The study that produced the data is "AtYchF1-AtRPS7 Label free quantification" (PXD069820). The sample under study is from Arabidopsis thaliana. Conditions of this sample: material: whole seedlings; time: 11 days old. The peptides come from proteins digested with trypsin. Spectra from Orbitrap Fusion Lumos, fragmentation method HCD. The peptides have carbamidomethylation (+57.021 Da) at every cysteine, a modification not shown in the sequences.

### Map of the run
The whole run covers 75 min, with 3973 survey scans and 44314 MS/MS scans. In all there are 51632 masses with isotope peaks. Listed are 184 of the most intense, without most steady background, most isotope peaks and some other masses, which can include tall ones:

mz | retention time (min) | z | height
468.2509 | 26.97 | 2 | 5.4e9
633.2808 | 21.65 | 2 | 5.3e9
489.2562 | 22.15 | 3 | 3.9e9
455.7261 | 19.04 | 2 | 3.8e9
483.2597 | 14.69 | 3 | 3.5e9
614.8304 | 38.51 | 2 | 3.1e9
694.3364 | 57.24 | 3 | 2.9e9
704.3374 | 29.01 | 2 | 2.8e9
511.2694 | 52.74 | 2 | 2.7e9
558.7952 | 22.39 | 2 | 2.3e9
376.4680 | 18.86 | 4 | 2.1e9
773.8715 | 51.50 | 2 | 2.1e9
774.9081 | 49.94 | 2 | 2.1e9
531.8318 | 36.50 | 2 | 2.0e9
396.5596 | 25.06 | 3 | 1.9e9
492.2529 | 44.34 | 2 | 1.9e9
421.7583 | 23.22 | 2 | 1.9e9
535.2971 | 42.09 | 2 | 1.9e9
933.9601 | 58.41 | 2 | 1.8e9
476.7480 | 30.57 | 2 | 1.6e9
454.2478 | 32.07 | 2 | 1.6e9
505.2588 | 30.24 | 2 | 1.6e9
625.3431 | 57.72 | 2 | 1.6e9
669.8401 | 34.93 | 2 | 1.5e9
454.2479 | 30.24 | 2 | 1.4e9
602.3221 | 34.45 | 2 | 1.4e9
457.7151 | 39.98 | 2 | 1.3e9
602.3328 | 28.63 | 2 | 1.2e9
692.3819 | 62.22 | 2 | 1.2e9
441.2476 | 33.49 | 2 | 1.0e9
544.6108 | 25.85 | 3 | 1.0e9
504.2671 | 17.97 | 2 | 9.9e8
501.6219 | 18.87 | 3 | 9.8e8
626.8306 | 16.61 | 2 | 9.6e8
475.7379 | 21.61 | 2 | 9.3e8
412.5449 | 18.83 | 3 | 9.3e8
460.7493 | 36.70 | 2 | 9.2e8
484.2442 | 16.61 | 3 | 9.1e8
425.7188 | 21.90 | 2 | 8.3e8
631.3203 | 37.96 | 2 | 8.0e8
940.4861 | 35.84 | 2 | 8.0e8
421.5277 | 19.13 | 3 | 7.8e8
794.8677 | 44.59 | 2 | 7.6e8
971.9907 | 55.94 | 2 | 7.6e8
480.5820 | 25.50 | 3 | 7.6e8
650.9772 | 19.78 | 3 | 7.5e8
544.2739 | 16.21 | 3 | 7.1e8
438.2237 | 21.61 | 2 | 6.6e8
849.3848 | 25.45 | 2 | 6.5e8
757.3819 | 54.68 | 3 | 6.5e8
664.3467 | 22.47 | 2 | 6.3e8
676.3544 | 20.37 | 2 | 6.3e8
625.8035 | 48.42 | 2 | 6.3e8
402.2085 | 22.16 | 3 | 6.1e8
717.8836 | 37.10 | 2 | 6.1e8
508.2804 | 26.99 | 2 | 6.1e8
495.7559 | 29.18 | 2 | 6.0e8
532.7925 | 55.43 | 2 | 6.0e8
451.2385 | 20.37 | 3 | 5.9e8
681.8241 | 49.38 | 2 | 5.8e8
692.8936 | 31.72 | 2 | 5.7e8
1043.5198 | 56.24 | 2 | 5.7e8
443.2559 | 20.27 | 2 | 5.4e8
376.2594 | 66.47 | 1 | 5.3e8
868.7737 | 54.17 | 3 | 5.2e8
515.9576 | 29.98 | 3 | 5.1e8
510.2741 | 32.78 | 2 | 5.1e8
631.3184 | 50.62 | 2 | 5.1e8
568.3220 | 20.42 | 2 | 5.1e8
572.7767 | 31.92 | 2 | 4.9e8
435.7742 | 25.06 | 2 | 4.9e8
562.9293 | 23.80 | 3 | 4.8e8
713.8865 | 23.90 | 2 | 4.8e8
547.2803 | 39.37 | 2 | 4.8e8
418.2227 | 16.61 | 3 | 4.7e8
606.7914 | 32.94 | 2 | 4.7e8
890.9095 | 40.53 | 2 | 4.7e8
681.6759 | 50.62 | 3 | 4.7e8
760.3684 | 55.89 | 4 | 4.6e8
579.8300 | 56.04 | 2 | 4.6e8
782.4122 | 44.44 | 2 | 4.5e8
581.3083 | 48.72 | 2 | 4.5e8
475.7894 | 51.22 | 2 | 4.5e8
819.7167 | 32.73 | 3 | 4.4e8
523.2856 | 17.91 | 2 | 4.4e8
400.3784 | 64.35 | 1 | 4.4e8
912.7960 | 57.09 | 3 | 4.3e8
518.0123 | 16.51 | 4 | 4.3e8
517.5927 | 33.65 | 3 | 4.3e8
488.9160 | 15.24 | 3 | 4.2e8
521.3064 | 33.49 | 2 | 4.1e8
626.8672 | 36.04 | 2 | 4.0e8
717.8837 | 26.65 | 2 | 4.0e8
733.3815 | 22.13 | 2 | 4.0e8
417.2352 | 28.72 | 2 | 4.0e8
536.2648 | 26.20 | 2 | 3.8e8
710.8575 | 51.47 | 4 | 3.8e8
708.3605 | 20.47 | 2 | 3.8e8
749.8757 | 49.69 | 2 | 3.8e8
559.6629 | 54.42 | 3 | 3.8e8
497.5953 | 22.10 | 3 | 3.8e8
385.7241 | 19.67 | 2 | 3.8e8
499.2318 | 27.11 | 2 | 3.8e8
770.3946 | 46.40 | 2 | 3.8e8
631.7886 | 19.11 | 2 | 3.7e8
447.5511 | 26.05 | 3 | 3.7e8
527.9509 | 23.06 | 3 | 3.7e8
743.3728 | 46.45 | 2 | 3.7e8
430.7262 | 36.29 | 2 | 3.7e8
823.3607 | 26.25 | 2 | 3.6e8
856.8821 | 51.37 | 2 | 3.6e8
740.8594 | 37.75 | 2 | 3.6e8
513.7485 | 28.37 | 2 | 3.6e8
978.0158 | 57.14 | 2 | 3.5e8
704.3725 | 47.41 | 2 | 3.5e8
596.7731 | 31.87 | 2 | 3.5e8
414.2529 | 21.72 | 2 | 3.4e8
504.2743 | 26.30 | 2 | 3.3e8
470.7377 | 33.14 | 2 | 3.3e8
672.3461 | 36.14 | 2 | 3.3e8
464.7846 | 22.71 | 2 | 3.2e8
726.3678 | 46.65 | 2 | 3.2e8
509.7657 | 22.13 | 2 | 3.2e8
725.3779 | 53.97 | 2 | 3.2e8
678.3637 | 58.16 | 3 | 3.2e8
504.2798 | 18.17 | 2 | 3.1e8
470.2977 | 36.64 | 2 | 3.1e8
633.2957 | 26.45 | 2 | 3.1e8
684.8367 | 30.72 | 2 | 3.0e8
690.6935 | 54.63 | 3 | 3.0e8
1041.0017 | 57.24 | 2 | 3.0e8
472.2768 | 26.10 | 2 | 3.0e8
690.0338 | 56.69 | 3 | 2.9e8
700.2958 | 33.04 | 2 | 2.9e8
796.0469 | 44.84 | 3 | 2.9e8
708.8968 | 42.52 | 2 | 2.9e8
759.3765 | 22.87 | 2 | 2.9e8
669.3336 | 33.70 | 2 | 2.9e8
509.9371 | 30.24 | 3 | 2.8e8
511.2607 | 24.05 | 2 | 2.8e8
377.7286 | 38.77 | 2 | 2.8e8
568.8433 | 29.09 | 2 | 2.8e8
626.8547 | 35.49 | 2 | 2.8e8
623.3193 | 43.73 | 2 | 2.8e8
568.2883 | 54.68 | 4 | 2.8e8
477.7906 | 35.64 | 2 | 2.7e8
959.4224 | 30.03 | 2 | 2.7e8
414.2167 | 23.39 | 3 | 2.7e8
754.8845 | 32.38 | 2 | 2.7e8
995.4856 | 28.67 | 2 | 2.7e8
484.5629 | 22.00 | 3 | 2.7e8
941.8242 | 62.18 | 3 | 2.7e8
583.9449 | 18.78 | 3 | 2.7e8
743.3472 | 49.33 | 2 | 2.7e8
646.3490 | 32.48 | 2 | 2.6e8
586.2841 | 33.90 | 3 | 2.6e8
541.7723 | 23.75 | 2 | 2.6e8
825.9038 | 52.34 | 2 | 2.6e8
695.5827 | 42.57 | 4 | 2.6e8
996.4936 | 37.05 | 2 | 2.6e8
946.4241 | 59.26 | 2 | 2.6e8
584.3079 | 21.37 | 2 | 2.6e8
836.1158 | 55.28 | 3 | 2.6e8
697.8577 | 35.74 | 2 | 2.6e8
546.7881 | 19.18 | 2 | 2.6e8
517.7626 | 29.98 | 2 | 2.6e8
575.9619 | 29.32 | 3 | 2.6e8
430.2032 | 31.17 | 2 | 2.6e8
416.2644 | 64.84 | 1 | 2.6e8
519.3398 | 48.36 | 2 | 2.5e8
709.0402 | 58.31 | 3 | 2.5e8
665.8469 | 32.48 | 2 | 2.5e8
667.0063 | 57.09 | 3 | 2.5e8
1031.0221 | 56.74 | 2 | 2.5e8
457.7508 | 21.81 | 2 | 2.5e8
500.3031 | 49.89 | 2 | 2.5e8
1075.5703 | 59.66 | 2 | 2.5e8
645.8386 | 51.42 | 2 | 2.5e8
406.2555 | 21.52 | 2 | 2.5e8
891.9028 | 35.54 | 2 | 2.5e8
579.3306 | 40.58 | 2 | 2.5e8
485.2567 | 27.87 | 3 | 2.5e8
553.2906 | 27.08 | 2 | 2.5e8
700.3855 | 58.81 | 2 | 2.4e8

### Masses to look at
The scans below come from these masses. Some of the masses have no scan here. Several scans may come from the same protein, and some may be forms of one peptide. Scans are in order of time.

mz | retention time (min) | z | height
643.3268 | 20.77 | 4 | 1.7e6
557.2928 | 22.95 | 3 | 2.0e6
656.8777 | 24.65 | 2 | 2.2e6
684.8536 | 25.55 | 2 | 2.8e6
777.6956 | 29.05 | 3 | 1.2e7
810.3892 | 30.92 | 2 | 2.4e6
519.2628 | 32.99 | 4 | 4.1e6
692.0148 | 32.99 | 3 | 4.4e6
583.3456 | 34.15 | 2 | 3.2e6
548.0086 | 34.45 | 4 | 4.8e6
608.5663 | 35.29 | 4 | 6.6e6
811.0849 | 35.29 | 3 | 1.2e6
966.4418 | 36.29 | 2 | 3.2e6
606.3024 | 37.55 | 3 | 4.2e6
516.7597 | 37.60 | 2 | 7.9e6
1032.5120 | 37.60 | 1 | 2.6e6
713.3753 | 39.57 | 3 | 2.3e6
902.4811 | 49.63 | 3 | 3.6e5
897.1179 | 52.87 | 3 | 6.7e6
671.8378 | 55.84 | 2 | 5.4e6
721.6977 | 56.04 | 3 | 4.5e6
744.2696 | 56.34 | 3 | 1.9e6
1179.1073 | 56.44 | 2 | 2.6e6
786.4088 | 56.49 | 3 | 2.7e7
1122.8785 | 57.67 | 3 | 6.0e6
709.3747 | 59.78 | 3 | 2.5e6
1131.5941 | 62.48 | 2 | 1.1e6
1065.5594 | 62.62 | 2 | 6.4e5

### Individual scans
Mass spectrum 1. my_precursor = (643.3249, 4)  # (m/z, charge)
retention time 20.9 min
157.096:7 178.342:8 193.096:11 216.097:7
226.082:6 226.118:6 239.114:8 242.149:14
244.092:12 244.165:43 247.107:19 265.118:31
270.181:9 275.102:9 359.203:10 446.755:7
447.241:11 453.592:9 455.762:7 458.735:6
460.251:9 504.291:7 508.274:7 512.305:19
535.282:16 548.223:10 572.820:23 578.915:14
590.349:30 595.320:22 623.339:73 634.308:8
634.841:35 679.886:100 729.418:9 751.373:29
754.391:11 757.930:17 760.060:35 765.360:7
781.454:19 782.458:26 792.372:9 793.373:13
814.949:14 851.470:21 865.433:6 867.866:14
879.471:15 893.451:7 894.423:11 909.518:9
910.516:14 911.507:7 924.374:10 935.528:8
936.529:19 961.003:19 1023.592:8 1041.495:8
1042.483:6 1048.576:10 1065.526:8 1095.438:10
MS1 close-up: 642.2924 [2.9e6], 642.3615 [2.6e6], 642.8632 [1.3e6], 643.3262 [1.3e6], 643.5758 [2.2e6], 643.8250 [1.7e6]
Fragment ions: 157.10 [int(GV)], 216.10 [int(QS)], 226.08 [int(EN-H2O)], 239.11 [int(TH)], 242.15 [int(IQ)], 244.09 [int(EN)], 265.12 [a2+], 270.18 [int(GVI)], 275.10 [b2-H2O+], 453.59 [y12+++], 504.29 [y9++], 548.22 [b10-H2O++], 572.82 [y10++], 623.34 [y11++], 679.89 [y12++], 729.42 [y13++], 751.37 [b20+++], 757.93 [y14++], 760.06 [y21+++], 814.95 [y15++], 851.47 [y8+], 879.47 [y16++], 924.37 [b8-H2O+], 961.00 [y17++], 1095.44 [b10-H2O+]
Assignment: EYGGDKYENGVITHRPPPIQSGR (secure, 99%)
Source protein: Multiple organellar RNA editing factor 1, mitochondrial (MORF1, O49429)

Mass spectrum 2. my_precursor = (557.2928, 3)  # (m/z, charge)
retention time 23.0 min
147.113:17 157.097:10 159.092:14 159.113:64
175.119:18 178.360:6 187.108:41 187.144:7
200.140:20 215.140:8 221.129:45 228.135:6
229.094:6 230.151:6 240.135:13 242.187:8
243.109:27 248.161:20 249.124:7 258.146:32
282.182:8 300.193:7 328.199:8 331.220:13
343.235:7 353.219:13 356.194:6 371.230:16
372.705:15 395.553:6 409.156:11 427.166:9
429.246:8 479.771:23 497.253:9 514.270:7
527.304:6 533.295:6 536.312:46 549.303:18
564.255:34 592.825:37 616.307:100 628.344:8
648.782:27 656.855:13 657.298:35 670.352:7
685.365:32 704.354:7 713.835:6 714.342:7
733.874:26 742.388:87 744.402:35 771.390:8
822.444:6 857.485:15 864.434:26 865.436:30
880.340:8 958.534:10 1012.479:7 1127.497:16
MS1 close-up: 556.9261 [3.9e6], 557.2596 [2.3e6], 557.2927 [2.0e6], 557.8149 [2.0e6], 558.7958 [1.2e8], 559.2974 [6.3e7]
Fragment ions: 159.11 [a2+], 175.12 [y1+], 187.11 [b2+], 229.09 [int(NGG)], 240.14 [int(APA)], 331.22 [y2+], 592.83 [y10++], 628.34 [y11++], 656.86 [y12++], 685.37 [y13++], 733.87 [y14-NH3++], 742.39 [y14++]
Assignment: SVNGGAPAQTILDDRR (probable, 90%)
Source protein: Dynein light chain (DL4005W, Q84VW0)

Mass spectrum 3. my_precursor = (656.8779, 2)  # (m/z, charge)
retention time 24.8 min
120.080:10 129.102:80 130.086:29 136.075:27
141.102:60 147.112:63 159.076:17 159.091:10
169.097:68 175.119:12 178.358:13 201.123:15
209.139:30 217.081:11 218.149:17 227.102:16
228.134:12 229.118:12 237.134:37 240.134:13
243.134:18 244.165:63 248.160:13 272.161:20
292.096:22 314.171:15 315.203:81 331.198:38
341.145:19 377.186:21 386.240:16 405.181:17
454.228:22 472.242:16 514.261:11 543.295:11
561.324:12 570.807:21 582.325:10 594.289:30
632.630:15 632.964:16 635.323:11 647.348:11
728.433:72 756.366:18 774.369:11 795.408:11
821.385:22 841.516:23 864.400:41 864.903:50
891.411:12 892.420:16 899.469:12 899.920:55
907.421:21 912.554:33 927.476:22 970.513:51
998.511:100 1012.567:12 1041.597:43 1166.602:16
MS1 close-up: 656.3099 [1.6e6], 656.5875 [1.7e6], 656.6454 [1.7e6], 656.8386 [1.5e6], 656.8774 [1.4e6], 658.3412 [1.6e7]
Fragment ions: 129.10 [y1-H2O+], 130.09 [y1-NH3+], 147.11 [y1+], 159.08 [b2+], 244.17 [a3+], 272.16 [b3+], 314.17 [int(AIE)], 341.15 [int(PEN)], 454.23 [b5-H2O+], 472.24 [b5+], 582.33 [int(PENLK)], 728.43 [y6+], 841.52 [y7+], 912.55 [y8+], 1041.60 [y9+]
Assignment: SAIEALPENLKK (secure, 99%)
Source protein: hypothetical protein (At4g05400, A0A384LFU6)

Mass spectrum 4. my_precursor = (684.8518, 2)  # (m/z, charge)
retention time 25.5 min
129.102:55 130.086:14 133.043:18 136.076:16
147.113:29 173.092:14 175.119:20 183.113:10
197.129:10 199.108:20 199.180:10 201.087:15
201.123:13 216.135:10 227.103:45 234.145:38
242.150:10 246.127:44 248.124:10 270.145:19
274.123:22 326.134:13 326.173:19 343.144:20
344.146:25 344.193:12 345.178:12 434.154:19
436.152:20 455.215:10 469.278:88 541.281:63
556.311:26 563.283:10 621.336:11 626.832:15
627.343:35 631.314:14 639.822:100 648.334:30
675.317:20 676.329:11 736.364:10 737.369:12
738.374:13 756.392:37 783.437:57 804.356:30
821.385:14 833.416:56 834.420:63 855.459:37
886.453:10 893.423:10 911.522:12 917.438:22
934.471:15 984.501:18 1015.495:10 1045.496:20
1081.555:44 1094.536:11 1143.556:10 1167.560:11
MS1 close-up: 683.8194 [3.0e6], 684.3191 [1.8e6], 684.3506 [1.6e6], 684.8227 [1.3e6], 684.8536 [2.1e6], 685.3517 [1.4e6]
Fragment ions: 129.10 [y1-H2O+], 130.09 [y1-NH3+], 147.11 [y1+], 270.15 [b3-H2O+], 326.17 [int(PEV)], 455.22 [int(PEVE)], 469.28 [y5+], 541.28 [y11++], 556.31 [y6+], 627.34 [y7+], 738.37 [y8-H2O+], 756.39 [y8+], 855.46 [y9+], 984.50 [y10+], 1081.56 [y11+], 1094.54 [b11+]
Assignment: SSLPEVEASPPAGK (secure, 98%)
Source protein: Dynein light chain (DL4005W, Q84VW0)
Apparently also in the isolation window: LIQEHQADFLR [z=2] - 175.12 [y1+], 621.34 [b5+], 886.45 [y7+], 1015.50 [y8+], 1143.56 [y9+]

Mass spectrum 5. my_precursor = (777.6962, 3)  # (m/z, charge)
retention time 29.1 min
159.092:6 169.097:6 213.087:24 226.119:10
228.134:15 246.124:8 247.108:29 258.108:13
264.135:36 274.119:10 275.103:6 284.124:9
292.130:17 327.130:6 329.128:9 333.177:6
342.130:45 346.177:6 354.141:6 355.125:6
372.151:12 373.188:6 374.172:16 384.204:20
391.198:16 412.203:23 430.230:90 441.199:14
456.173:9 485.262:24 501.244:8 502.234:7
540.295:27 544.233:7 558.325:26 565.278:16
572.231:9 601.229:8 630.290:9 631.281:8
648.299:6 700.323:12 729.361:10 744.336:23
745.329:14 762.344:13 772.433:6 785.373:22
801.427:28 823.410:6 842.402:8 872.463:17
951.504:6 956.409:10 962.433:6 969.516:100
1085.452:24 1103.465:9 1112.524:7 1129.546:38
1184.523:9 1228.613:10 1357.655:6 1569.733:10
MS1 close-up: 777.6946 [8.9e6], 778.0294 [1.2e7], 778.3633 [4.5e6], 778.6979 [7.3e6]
Fragment ions: 159.09 [immonium W], 169.10 [int(PA)], 213.09 [int(PD)], 226.12 [int(PAG)], 228.13 [int(VQ)], 258.11 [int(QE)], 264.14 [a2+], 274.12 [b2-H2O+], 275.10 [b2-NH3+], 284.12 [int(PGE)], 292.13 [b2+], 327.13 [int(NPD)], 329.13 [int(CPA)], 333.18 [y3+], 342.13 [int(PDE)], 354.14 [int(QEN-H2O)], 372.15 [int(QEN)], 373.19 [b3-H2O+], 374.17 [b3-NH3+], 391.20 [b3+], 430.23 [y4+], 441.20 [int(PDEV)], 456.17 [int(ENPD)], 485.26 [y9++], 501.24 [b4-H2O+], 502.23 [b4-NH3+], 540.30 [int(PAGWK)], 558.33 [y5+], 565.28 [y10++], 601.23 [int(PDEVC)], 630.29 [b5-H2O+], 648.30 [b5+], 744.34 [b6-H2O+], 762.34 [b6+], 785.37 [y14++], 801.43 [y7+], 842.40 [y15++], 872.46 [y8+], 951.50 [y9-H2O+], 956.41 [b8-H2O+], 962.43 [y17-NH3++], 969.52 [y9+], 1085.45 [b9-H2O+], 1103.47 [b9+], 1112.52 [y10-NH3+], 1129.55 [y10+], 1184.52 [b10-H2O+], 1228.61 [y11+], 1357.66 [y12+], 1569.73 [y14+]
Assignment: QYVQENPDEVCPAGWKPGEK (secure, 99%)
Source protein: 2-Cys peroxiredoxin BAS1-like, chloroplastic (At5g06290, Q9C5R8)

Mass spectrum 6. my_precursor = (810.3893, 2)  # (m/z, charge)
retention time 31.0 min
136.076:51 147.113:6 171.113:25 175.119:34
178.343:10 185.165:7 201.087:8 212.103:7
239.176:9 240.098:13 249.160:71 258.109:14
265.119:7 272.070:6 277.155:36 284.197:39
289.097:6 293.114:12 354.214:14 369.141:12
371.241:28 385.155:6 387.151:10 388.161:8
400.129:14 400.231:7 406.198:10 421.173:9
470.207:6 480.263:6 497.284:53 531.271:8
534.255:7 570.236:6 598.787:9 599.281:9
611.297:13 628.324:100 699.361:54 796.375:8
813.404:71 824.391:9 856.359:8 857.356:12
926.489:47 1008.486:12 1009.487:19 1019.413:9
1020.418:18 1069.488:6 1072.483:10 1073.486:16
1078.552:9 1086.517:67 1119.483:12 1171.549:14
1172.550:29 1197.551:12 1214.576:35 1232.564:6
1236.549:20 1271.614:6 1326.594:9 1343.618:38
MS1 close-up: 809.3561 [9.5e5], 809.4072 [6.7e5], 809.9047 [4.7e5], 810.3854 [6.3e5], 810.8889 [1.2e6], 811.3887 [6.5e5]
Fragment ions: 136.08 [immonium Y], 175.12 [y1+], 240.10 [int(EQ-H2O)], 249.16 [a2+], 258.11 [int(EQ)], 265.12 [int(YE-CO)], 277.16 [b2+], 289.10 [int(QC)], 293.11 [int(YE)], 354.21 [y3-NH3+], 371.24 [y3+], 406.20 [b3+], 421.17 [int(YEQ)], 531.27 [y4+], 534.26 [b4+], 599.28 [y10-NH3++], 611.30 [y5-NH3+], 628.32 [y5+], 699.36 [y6+], 796.38 [y7-NH3+], 813.40 [y7+], 926.49 [y8+], 1069.49 [y9-NH3+], 1072.48 [b9-NH3+], 1086.52 [y9+], 1197.55 [y10-NH3+], 1214.58 [y10+], 1326.59 [y11-NH3+], 1343.62 [y11+]
Assignment: LYEQCLNAPCPVR (secure, 99%)
Source protein: hypothetical protein (At4g05400, A0A384LFU6)

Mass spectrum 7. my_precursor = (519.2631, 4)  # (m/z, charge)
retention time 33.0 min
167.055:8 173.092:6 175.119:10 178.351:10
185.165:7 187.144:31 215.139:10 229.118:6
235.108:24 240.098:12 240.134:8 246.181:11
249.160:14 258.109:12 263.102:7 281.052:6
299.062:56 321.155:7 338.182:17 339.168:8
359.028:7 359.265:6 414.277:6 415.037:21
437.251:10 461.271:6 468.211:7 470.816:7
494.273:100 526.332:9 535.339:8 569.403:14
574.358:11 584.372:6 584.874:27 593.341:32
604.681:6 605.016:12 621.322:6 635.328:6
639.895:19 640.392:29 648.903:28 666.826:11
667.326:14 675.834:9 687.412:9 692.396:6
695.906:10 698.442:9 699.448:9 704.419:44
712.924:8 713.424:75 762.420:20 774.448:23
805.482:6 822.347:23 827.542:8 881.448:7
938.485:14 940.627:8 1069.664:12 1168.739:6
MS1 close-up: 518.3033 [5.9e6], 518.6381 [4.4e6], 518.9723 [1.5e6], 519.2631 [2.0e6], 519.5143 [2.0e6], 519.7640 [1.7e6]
Fragment ions: 175.12 [y1+], 235.11 [b4-NH3++], 240.13 [b2-H2O+], 321.16 [y2-NH3+], 338.18 [y2+], 437.25 [y3+], 494.27 [y4+], 593.34 [y5+], 666.83 [b11-H2O++], 667.33 [b11-H2O++ iso1], 675.83 [b11++]
Assignment: EKNNTEYKLETMVGVYR (probable, 90%)
Source protein: Small ribosomal subunit protein eS7x (RPS7C, Q8LD03)
Apparently also in the isolation window: GAEQVELKEPILVK [z=3] - 246.18 [y2+], 258.11 [b3+], 359.27 [y3+], 569.40 [y5+], 698.44 [y6+]

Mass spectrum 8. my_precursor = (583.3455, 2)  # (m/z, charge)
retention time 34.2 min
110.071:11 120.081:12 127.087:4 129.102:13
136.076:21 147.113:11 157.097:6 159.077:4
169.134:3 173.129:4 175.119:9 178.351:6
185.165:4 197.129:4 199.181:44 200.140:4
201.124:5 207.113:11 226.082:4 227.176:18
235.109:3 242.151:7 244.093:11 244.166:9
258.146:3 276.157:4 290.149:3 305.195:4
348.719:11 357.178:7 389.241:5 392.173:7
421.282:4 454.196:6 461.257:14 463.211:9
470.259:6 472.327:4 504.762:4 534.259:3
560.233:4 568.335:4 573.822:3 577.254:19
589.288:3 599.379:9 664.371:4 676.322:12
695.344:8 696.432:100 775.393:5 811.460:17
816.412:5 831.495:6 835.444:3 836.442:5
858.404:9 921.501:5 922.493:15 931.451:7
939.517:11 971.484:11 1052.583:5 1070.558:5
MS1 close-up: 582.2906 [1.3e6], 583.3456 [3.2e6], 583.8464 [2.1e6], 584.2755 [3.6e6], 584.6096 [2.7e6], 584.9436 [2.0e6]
Fragment ions: 129.10 [y1-H2O+], 147.11 [y1+], 199.18 [a2+], 227.18 [b2+], 242.15 [int(LQ)], 244.09 [int(QD)], 258.15 [y2-H2O+], 276.16 [y2+], 348.72 [y6++], 357.18 [int(LQD)], 389.24 [y3+], 421.28 [int(PPLI)], 461.26 [y8-H2O++], 470.26 [b4+], 599.38 [y5+], 664.37 [b6+], 696.43 [y6+], 811.46 [y7+], 921.50 [y8-H2O+], 922.49 [y8-NH3+], 939.52 [y8+]
Assignment: ILQDPPLIEK (secure, 99%)
Source protein: CCG-binding protein 1 (MEE14, Q9XIM0)
Apparently also in the isolation window: VTDEHIYLVVNAGCR [z=3] - 175.12 [y1+], 201.12 [b2+], 392.17 [y3+], 463.21 [y4+], 577.25 [y5+], 676.32 [y6+], 775.39 [y7+], 858.40 [b7+], 971.48 [b8+], 1070.56 [b9+]

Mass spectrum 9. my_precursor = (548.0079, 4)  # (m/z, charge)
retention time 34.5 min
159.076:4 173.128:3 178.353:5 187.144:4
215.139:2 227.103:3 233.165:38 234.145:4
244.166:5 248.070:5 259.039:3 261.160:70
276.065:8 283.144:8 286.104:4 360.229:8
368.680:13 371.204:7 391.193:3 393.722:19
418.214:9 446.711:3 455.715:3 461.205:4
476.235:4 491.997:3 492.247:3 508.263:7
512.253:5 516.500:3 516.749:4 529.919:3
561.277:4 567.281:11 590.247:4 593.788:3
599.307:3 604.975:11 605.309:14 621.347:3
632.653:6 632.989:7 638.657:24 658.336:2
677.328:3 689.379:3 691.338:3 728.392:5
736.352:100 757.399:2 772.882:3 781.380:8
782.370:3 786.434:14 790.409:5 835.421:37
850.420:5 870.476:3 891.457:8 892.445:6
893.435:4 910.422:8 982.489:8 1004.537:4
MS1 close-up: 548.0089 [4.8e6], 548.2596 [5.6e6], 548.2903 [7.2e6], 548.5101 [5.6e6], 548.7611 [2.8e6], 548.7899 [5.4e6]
Fragment ions: 234.15 [y2+], 248.07 [a2+], 276.07 [b2+], 371.20 [y3+], 391.19 [y6++], 446.71 [y7-H2O++], 455.72 [y7++], 508.26 [y4+], 512.25 [y8++], 567.28 [y13+++], 593.79 [y9++], 604.98 [y14+++], 605.31 [y14+++ iso1], 621.35 [y5+], 638.66 [y15+++], 781.38 [y6+], 850.42 [y13++], 910.42 [y7+]
Assignment: DCTLLREDYLECLHHSK (secure, 99%)
Source protein: NADH dehydrogenase [ubiquinone] iron-sulfur protein 5-A (At2g47690, O82238) (or a close relative)
Apparently also in the isolation window: LFVPYAEEK [z=2] - 261.16 [b2+], 360.23 [b3+], 476.24 [y4+], 736.35 [y6+], 835.42 [y7+], 982.49 [y8+]

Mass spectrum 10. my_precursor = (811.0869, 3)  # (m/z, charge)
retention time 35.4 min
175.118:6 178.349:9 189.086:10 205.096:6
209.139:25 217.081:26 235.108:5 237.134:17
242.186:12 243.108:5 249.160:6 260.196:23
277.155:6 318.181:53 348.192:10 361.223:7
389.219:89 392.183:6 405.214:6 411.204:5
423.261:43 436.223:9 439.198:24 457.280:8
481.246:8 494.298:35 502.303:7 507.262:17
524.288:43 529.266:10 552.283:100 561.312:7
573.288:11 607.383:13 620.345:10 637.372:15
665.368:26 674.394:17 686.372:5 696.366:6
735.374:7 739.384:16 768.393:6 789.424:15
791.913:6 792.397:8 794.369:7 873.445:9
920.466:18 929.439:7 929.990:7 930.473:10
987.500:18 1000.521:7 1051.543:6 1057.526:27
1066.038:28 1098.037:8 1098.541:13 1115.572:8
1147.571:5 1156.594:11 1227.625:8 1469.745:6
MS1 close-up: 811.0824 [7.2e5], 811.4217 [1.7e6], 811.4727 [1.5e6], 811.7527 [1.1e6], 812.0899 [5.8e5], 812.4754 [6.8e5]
Fragment ions: 189.09 [a2+], 217.08 [b2+], 392.18 [int(DLY)], 529.27 [y9++], 561.31 [y5+], 573.29 [b5+], 674.39 [y6+], 686.37 [b6+], 735.37 [y13++], 789.42 [y7+], 791.91 [y14++], 873.45 [y15++], 920.47 [y8+], 929.99 [y16++], 987.50 [y17++], 1051.54 [y18++], 1057.53 [y9+], 1156.59 [y10+], 1227.63 [y11+], 1469.75 [y13+]
Assignment: SELKDLYINQAVHMDISGNRK (secure, 99%)
Source protein: Small ribosomal subunit protein eS7x (RPS7C, Q8LD03)

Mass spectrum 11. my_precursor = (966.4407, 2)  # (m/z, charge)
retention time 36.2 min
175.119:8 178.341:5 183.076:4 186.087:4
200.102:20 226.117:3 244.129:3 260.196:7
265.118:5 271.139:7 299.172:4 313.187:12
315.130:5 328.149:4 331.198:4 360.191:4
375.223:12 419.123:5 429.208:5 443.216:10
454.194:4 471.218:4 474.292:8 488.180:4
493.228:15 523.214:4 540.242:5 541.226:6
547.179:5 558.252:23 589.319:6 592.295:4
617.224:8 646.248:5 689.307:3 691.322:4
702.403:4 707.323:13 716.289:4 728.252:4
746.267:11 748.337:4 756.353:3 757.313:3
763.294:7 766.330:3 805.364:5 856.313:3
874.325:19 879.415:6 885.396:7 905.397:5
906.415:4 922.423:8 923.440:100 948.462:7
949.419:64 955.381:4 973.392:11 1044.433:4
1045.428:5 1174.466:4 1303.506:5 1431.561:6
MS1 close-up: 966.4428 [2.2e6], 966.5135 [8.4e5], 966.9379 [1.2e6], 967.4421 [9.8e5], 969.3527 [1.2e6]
Fragment ions: 226.12 [b2-H2O+], 244.13 [b2+], 313.19 [y3-H2O+], 331.20 [y3+], 429.21 [b4+], 523.21 [b9++], 540.24 [b5-H2O+], 541.23 [b5-NH3+], 558.25 [b5+], 716.29 [b12++], 756.35 [b7+], 757.31 [b13-NH3++], 885.40 [b8+], 1045.43 [b9+], 1174.47 [b10+], 1303.51 [b11+], 1431.56 [b12+]
Assignment: DKNAEPTECEEQVAQAL (secure, 99%)
Source protein: Small ribosomal subunit protein eS7x (RPS7C, Q8LD03)

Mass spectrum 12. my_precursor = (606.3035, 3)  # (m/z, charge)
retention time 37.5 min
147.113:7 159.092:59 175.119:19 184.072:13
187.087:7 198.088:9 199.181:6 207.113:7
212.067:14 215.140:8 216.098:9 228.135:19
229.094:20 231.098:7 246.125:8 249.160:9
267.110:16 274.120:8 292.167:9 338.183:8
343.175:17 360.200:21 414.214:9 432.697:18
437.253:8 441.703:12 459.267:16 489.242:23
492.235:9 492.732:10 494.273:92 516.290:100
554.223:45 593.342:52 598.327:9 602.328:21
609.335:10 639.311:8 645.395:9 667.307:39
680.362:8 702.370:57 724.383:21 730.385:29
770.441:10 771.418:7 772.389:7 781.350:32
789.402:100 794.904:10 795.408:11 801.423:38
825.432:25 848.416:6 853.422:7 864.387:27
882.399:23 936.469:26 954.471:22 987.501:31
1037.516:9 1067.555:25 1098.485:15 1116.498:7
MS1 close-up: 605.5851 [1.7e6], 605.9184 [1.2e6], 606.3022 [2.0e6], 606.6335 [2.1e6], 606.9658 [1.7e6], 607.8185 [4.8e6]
Relative to scan 7, the neutral mass is about 257.13 Da lighter. Recurring here: scan 7's y1+, y2+, y3+, y4+ and y5+.
Fragment ions: 175.12 [y1+], 212.07 [b2-NH3+], 229.09 [b2+], 338.18 [y2+], 437.25 [y3+], 494.27 [y4+], 593.34 [y5+], 598.33 [y10++], 724.38 [y6+], 794.90 [y13++], 795.41 [y13++ iso1], 825.43 [y7+], 936.47 [y8-H2O+], 954.47 [y8+], 1067.56 [y9+]
Assignment: NNTEYKLETMVGVYR (secure, 98%)
Source protein: Small ribosomal subunit protein eS7x (RPS7C, Q8LD03)

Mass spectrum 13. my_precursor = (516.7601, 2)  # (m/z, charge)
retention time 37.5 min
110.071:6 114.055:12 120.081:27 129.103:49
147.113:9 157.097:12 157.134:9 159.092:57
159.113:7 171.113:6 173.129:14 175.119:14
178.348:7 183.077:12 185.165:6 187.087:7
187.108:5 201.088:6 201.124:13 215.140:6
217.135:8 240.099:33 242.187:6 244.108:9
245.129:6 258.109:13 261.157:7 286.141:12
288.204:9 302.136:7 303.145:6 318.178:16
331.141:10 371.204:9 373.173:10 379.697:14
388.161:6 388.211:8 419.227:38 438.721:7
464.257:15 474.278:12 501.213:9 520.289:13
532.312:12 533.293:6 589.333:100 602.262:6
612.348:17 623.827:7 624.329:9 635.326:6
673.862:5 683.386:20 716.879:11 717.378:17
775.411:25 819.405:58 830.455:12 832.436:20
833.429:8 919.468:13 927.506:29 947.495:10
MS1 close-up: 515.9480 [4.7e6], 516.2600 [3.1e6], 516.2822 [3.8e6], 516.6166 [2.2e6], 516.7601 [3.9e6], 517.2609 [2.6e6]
Fragment ions: 114.06 [b1+], 129.10 [y1-H2O+], 147.11 [y1+], 159.09 [immonium W], 171.11 [int(GI)], 183.08 [b2-H2O+], 201.09 [b2+], 215.14 [int(IT)], 240.10 [b3-H2O+], 244.11 [int(GW)], 258.11 [b3+], 261.16 [y2+], 318.18 [y3+], 331.14 [int(SGW)], 379.70 [y7-NH3++], 388.16 [int(SGWG)], 388.21 [y7++], 419.23 [y4+], 501.21 [b5+], 532.31 [y5+], 589.33 [y6+], 775.41 [y7+], 832.44 [y8+], 919.47 [y9+]
Assignment: (ac)-ASGWGITGNK (secure, 99%)
Source protein: NADH dehydrogenase [ubiquinone] iron-sulfur protein 5-A (At2g47690, O82238) (or a close relative)
Apparently also in the isolation window: VGDGGSFPFAGALHSK [z=3] - 157.10 [b2+], 371.20 [y3+], 612.35 [y6+], 683.39 [y7+], 830.46 [y8+], 927.51 [y9+]

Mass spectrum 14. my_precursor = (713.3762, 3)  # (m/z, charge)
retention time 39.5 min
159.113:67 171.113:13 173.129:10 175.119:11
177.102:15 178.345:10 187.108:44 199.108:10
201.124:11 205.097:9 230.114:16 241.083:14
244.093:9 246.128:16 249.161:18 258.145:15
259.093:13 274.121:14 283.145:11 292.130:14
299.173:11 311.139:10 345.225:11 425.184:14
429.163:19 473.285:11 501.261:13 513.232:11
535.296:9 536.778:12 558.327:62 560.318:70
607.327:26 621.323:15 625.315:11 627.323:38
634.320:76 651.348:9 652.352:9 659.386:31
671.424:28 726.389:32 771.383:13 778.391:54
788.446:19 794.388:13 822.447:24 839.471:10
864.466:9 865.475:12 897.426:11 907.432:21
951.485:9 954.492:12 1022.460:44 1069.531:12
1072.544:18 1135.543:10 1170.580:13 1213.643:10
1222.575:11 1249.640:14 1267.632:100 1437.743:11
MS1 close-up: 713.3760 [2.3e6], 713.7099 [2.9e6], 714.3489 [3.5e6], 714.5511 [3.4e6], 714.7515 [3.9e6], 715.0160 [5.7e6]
Fragment ions: 159.11 [a2+], 187.11 [b2+], 201.12 [y2-NH3+], 258.15 [b3+], 299.17 [int(QLG)], 429.16 [int(PTDD)], 625.32 [y12-H2O++], 627.32 [y6+], 634.32 [y12++], 651.35 [y19+++], 726.39 [y7+], 822.45 [y8-NH3+], 839.47 [y8+], 1069.53 [y10+], 1170.58 [y11+], 1267.63 [y12+], 1437.74 [y14+]
Assignment: SVATTQLGIPTDDLVGNHTAK (secure, 99%)
Source protein: NADH dehydrogenase [ubiquinone] iron-sulfur protein 6, mitochondrial (At3g03070, Q9M9M6)

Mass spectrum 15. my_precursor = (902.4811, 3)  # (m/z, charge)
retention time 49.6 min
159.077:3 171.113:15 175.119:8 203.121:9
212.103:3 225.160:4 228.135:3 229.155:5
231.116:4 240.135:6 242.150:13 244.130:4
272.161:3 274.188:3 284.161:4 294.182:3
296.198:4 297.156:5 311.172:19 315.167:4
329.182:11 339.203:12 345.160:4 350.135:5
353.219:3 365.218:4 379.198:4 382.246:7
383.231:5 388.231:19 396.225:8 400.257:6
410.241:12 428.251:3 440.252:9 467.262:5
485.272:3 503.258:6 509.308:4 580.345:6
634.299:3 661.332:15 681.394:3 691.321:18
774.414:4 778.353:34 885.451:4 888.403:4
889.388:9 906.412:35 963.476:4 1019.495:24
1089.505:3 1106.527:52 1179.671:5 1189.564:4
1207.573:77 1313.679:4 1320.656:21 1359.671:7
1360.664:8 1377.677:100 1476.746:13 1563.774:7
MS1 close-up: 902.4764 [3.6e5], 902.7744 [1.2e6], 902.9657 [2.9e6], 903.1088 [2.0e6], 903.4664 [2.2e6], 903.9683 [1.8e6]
Fragment ions: -
Assignment: no reliable match
Part of the spectrum fits: GLASVGLTSLQSGMDNVR [z=2] - 171.11 [b2+], 175.12 [y1+], 242.15 [b3+], 274.19 [y2+], 329.18 [b4+], 388.23 [y3+], 428.25 [b5+], 485.27 [b6+], 503.26 [y4+], 634.30 [y5+], 691.32 [y6+], 778.35 [y7+], 906.41 [y8+], 1019.50 [y9+], 1106.53 [y10+], 1207.57 [y11+], 1320.66 [y12+], 1377.68 [y13+], 1476.75 [y14+], 1563.77 [y15+]

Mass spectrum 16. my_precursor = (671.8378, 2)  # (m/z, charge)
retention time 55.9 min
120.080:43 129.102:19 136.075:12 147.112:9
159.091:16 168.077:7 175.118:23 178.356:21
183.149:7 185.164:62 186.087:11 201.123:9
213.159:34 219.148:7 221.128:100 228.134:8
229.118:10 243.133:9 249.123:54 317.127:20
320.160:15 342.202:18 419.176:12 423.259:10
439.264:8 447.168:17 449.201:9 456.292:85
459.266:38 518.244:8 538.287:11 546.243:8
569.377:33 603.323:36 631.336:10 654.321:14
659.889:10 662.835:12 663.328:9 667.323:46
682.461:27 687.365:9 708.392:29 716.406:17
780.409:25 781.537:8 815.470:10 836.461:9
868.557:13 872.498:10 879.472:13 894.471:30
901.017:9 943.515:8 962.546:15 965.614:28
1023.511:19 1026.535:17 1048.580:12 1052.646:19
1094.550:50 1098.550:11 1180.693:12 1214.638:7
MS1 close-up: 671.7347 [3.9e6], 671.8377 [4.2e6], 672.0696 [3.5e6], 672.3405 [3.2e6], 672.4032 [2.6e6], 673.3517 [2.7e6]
Fragment ions: 120.08 [immonium F], 129.10 [y1-H2O+], 136.08 [immonium Y], 147.11 [y1+], 159.09 [immonium W], 221.13 [a2+], 249.12 [b2+], 320.16 [b3+], 423.26 [y3+], 449.20 [b4+], 538.29 [y4+], 662.84 [prec-H2O++], 663.33 [prec-NH3++], 708.39 [y6+], 894.47 [y7+], 1023.51 [y8+], 1094.55 [y9+]
Assignment: TFAEWGIDYLK (secure, 99%)
Source protein: Alpha-galactosidase 1 (AGAL1, Q9FT97)
Apparently also in the isolation window: LVELLQHQSPSVLIPALR [z=3] - 175.12 [y1+], 213.16 [b2+], 342.20 [b3+], 456.29 [y4+], 569.38 [y5+], 682.46 [y6+], 868.56 [y8+], 965.61 [y9+], 1048.58 [b9+], 1052.65 [y10+]

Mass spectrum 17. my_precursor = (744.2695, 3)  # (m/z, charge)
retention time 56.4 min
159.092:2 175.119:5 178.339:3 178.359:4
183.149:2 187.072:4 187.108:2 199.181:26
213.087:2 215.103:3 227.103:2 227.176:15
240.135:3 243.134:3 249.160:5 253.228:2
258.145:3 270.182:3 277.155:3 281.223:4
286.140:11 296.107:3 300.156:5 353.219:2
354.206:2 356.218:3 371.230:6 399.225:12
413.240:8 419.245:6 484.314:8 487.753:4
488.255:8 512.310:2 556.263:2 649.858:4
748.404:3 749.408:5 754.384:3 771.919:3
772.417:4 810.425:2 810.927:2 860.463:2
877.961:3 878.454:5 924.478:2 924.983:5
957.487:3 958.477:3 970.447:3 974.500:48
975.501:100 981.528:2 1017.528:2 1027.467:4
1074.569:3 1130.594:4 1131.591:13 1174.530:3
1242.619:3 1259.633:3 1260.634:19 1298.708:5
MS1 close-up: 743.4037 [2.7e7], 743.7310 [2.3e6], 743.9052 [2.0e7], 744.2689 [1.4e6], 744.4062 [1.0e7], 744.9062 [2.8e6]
Fragment ions: 159.09 [immonium W], 175.12 [y1+], 296.11 [a2+]
Assignment: CYDFWMDFSECMSHCR (uncertain, 60%); else other (uncertain, 40%)
Source protein: NADH dehydrogenase [ubiquinone] iron-sulfur protein 5-A (At2g47690, O82238) (or a close relative), if the peptide is right
Apparently also in the isolation window: LIEGVPETLDMLR [z=2] - 227.18 [b2+], 356.22 [b3+], 413.24 [b4+], 419.25 [y3+], 512.31 [b5+], 748.40 [y6+], 974.50 [y8+], 1130.59 [y10+], 1259.63 [y11+]

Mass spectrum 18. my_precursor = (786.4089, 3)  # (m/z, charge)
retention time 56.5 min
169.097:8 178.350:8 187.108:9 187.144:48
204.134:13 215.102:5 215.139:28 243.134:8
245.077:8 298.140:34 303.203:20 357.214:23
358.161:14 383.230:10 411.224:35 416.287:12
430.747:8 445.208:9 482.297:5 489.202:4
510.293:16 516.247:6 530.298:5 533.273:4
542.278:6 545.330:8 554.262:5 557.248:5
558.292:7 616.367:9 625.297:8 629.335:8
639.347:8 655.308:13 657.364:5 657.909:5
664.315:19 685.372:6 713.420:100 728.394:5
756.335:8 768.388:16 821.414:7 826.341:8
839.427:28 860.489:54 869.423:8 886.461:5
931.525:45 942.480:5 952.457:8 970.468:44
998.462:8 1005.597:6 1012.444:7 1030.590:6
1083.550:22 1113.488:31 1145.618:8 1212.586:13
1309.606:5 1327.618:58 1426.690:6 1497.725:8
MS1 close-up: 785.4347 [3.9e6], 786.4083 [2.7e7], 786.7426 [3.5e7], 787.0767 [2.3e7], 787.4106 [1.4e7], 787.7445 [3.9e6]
Fragment ions: 169.10 [int(PA)], 187.11 [y2-NH3+], 187.14 [a2+], 204.13 [y2+], 215.10 [int(DV)], 215.14 [b2+], 243.13 [int(LE)], 245.08 [int(ED)], 298.14 [int(PAE)], 303.20 [y3+], 357.21 [y7++], 358.16 [int(LED)], 411.22 [int(PAEI)], 416.29 [y4+], 430.75 [y8++], 445.21 [int(EAML)], 489.20 [int(MLED)], 510.29 [int(PAEIV)], 533.27 [b10-H2O++], 542.28 [b10++], 545.33 [y5+], 616.37 [y6+], 639.35 [b6+], 655.31 [b12-H2O++], 664.32 [b12++], 685.37 [y13-H2O++], 713.42 [y7+], 768.39 [b7+], 821.41 [b8-H2O+], 839.43 [b8+], 860.49 [y8+], 931.53 [y9+], 952.46 [b9-H2O+], 970.47 [b9+], 1030.59 [y10+], 1083.55 [b10+], 1145.62 [y11+], 1212.59 [b11+], 1309.61 [b12-H2O+], 1327.62 [b12+], 1426.69 [b13+], 1497.73 [b14+]
Assignment: TLTSVHEAMLEDVAFPAEIVGK (secure, 99%)
Source protein: Small ribosomal subunit protein eS7x (RPS7C, Q8LD03)

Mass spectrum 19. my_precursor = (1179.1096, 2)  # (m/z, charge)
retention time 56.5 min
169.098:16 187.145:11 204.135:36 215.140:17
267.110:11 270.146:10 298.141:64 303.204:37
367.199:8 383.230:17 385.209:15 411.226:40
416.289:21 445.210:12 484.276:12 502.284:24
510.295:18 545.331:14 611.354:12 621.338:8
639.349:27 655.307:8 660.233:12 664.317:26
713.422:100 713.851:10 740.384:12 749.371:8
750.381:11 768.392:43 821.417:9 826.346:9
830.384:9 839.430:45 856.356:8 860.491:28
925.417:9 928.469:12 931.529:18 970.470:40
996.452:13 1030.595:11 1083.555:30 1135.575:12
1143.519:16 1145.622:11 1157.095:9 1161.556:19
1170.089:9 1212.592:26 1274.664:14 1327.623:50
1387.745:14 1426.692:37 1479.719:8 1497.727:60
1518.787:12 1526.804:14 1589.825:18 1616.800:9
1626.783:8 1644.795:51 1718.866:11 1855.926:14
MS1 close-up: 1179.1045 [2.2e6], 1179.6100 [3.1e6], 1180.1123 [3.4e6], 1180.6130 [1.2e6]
The same neutral mass as scan 18, in a different charge state and at about the same time. Shared peaks include scan 18's y3+, y4+, y5+, y7+, y8+, y9+, y10+ and y11+.
Fragment ions: 169.10 [int(PA)], 187.15 [a2+], 204.14 [y2+], 215.14 [b2+], 267.11 [int(HE)], 298.14 [int(PAE)], 303.20 [y3+], 385.21 [b4-H2O+], 411.23 [int(PAEI)], 416.29 [y4+], 445.21 [int(EAML)], 484.28 [b5-H2O+], 502.28 [b5+], 510.30 [int(PAEIV)], 545.33 [y5+], 611.35 [a6+], 621.34 [b6-H2O+], 639.35 [b6+], 655.31 [b12-H2O++], 664.32 [b12++], 713.42 [y7+], 713.85 [b13++], 749.37 [b14++], 750.38 [b7-H2O+], 768.39 [b7+], 821.42 [b8-H2O+], 839.43 [b8+], 860.49 [y8+], 928.47 [y17++], 931.53 [y9+], 970.47 [b9+], 1030.60 [y10+], 1083.56 [b10+], 1145.62 [y11+], 1212.59 [b11+], 1274.66 [y12+], 1327.62 [b12+], 1387.75 [y13+], 1426.69 [b13+], 1479.72 [b14-H2O+], 1497.73 [b14+], 1518.79 [y14+], 1589.83 [y15+], 1616.80 [a15+], 1626.78 [b15-H2O+], 1644.80 [b15+], 1718.87 [y16+], 1855.93 [y17+]
Assignment: TLTSVHEAMLEDVAFPAEIVGK (secure, 99%)
Source protein: Small ribosomal subunit protein eS7x (RPS7C, Q8LD03)

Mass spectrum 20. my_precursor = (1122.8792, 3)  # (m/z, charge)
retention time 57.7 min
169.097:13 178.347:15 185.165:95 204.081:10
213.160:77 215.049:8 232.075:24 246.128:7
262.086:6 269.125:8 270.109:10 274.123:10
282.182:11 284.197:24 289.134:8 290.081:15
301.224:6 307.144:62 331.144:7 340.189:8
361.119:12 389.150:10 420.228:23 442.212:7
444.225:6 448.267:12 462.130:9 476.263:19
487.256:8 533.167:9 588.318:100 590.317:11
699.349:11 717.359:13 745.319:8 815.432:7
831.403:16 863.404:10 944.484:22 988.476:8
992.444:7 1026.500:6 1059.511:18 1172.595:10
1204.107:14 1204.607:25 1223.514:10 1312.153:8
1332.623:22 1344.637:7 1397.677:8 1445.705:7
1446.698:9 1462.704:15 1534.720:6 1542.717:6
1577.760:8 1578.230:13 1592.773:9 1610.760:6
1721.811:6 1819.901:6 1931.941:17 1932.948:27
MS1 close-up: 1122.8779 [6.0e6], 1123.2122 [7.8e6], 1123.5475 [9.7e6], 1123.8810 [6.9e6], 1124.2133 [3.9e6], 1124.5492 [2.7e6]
Fragment ions: 169.10 [int(PA)], 185.17 [a2+], 204.08 [int(AC-CO)], 213.16 [b2+], 232.08 [int(AC)], 246.13 [int(IC-CO)], 262.09 [int(CE-CO)], 274.12 [int(IC)], 282.18 [int(PAL)], 284.20 [b3+], 289.13 [y2-H2O+], 290.08 [int(CE)], 307.14 [y2+], 331.14 [int(VAC)], 361.12 [int(ACE)], 389.15 [int(CLD)], 420.23 [y3+], 442.21 [int(PAIC)], 444.23 [b4+], 462.13 [int(CEGD)], 476.26 [int(PALGH)], 487.26 [int(PIEF)], 588.32 [y5+], 699.35 [y6-H2O+], 717.36 [y6+], 745.32 [b7+], 831.40 [y7+], 944.48 [y8+], 1026.50 [y17-NH3++], 1059.51 [y9+], 1172.60 [y10+], 1204.11 [y21++], 1204.61 [y21++ iso1], 1332.62 [y11+], 1397.68 [y25++], 1445.71 [y12+], 1446.70 [y12+ iso1], 1592.77 [y13+], 1610.76 [b29++], 1721.81 [y14+], 1931.94 [y16+], 1932.95 [y16+ iso1]
Assignment: IVACEGDTNPALGHPIEFICLDLNEPAICK (secure, 99%)
Source protein: NADH dehydrogenase [ubiquinone] iron-sulfur protein 6, mitochondrial (At3g03070, Q9M9M6)

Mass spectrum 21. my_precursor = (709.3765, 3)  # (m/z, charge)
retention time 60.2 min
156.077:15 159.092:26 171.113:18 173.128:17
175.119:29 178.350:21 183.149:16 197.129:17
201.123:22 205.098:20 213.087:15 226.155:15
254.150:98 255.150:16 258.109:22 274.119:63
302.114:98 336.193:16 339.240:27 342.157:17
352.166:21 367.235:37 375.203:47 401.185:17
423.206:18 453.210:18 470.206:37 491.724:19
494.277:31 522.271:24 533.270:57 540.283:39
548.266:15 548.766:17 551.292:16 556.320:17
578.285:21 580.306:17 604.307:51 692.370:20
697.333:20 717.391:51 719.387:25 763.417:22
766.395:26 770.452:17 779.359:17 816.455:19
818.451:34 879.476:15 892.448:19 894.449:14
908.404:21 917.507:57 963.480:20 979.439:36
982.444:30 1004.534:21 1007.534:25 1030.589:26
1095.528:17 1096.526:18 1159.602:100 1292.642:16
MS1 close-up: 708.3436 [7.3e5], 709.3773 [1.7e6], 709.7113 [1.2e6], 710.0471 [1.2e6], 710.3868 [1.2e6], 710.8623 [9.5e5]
Fragment ions: -
Assignment: no reliable match
Part of the spectrum fits: HLSDPFGNNLLTVIAGTAER [z=3] - 175.12 [y1+], 453.21 [b4+], 533.27 [y5+], 604.31 [y6+], 697.33 [b6+], 717.39 [y7+], 816.46 [y8+], 917.51 [y9+], 982.44 [b9+], 1030.59 [y10+], 1095.53 [b10+]

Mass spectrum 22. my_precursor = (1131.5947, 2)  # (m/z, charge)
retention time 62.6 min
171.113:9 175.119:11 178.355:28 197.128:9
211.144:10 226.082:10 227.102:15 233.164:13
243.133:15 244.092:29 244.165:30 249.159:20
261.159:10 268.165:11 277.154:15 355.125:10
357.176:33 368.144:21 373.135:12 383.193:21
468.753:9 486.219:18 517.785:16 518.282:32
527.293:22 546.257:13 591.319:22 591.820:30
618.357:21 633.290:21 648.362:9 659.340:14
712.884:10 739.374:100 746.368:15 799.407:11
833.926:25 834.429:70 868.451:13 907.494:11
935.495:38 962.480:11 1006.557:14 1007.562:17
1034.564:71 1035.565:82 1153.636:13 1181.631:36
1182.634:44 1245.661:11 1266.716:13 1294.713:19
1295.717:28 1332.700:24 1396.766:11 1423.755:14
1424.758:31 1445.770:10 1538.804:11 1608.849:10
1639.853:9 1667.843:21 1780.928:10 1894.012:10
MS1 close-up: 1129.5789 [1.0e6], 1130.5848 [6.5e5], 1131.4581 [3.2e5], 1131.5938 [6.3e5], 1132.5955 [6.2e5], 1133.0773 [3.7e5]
Fragment ions: 171.11 [b2+], 244.17 [y2+], 962.48 [y8+], 1245.66 [y11+], 1332.70 [y12+], 1608.85 [y14+]
Assignment: IGTPGLDYISLGIFEAEELPK (probable, 90%)
Source protein: hypothetical protein (At4g05400, A0A384LFU6)

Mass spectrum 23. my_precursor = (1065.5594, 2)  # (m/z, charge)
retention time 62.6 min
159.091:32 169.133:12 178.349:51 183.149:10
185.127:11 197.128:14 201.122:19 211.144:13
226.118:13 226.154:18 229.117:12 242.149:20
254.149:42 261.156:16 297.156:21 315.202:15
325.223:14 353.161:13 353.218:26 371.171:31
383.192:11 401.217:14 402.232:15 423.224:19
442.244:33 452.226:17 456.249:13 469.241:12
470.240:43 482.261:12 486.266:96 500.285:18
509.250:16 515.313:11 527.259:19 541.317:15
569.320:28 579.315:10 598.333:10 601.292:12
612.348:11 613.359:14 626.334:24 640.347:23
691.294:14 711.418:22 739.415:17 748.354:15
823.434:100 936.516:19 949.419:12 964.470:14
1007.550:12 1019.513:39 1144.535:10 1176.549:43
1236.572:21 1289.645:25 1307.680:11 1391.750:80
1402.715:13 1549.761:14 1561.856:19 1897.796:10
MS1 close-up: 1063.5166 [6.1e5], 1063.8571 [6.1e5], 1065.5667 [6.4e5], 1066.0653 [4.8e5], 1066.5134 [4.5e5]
Fragment ions: 201.12 [a2+], 229.12 [b2+], 254.15 [int(PGV)], 261.16 [y2+], 353.22 [int(PGVV)], 383.19 [b4+], 469.24 [y4-NH3+], 482.26 [b5+], 486.27 [y4+], 500.29 [int(PGVVF)], 601.29 [y5+], 691.29 [int(PDSYID)], 964.47 [y8+], 1176.55 [y10+], 1402.72 [y12+]
Assignment: DLPGVVFILPDSYIDPQNK (secure, 99%)
Source protein: Multiple organellar RNA editing factor 1, mitochondrial (MORF1, O49429)

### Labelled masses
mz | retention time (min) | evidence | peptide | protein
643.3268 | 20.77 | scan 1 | EYGGDKYENGVITHRPPPIQSGR | MORF1
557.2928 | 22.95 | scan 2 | SVNGGAPAQTILDDRR | Dynein light chain (Q84VW0)
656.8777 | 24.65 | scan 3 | SAIEALPENLKK | hypothetical protein (A0A384LFU6)
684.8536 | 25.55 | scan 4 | SSLPEVEASPPAGK | Dynein light chain (Q84VW0)
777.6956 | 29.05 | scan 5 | QYVQENPDEVCPAGWKPGEK | At5g06290
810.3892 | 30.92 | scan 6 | LYEQCLNAPCPVR | hypothetical protein (A0A384LFU6)
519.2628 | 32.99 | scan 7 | EKNNTEYKLETMVGVYR | RPS7C
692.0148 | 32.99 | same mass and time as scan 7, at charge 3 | EKNNTEYKLETMVGVYR | RPS7C
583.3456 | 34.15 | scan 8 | ILQDPPLIEK | MEE14
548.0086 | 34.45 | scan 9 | DCTLLREDYLECLHHSK | At2g47690 (or a close relative)
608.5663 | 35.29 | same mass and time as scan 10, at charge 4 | SELKDLYINQAVHMDISGNRK | RPS7C
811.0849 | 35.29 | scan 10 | SELKDLYINQAVHMDISGNRK | RPS7C
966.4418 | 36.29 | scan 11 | DKNAEPTECEEQVAQAL | RPS7C
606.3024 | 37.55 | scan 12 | NNTEYKLETMVGVYR | RPS7C
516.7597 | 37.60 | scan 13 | (ac)-ASGWGITGNK | At2g47690 (or a close relative)
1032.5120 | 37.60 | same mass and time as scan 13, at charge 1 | (ac)-ASGWGITGNK | At2g47690 (or a close relative)
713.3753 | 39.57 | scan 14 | SVATTQLGIPTDDLVGNHTAK | At3g03070
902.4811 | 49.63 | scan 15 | unknown | -
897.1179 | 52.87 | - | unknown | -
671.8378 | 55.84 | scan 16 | TFAEWGIDYLK | AGAL1
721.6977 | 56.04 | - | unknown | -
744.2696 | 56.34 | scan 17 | CYDFWMDFSECMSHCR (uncertain) | At2g47690 (or a close relative), if the peptide is right
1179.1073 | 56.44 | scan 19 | TLTSVHEAMLEDVAFPAEIVGK | RPS7C
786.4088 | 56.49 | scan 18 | TLTSVHEAMLEDVAFPAEIVGK | RPS7C
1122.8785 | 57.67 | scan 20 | IVACEGDTNPALGHPIEFICLDLNEPAICK | At3g03070
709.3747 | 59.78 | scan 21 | unknown | -
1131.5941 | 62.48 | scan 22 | IGTPGLDYISLGIFEAEELPK | hypothetical protein (A0A384LFU6)
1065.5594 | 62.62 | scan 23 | DLPGVVFILPDSYIDPQNK | MORF1

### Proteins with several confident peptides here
- Scans 1 and 23: 2 peptides of Multiple organellar RNA editing factor 1, mitochondrial (MORF1, O49429). These scans cover residues 156-197 of its 419 residues.
- Scans 2 and 4: 2 peptides of Dynein light chain (DL4005W, Q84VW0). These scans cover residues 9-38 of its 123 residues.
- Scans 3, 6 and 22: 3 peptides of hypothetical protein (At4g05400, A0A384LFU6). These scans cover residues 77-89, 136-156 and 195-206 of its 250 residues.
- Scans 7, 10, 11, 12, 18 and 19: 5 peptides of Small ribosomal subunit protein eS7x (RPS7C, Q8LD03). These scans cover residues 11-27, 39-59, 118-139 and 159-175 of its 190 residues.
- Scans 9 and 13: 2 peptides of NADH dehydrogenase [ubiquinone] iron-sulfur protein 5-A (At2g47690, O82238). These scans cover residues 37-46 and 68-84 of its 118 residues. Each could also come from a close relative. Scan 17 may belong here too.
- Scans 14 and 20: 2 peptides of NADH dehydrogenase [ubiquinone] iron-sulfur protein 6, mitochondrial (At3g03070, Q9M9M6). These scans cover residues 23-43 and 69-98 of its 110 residues.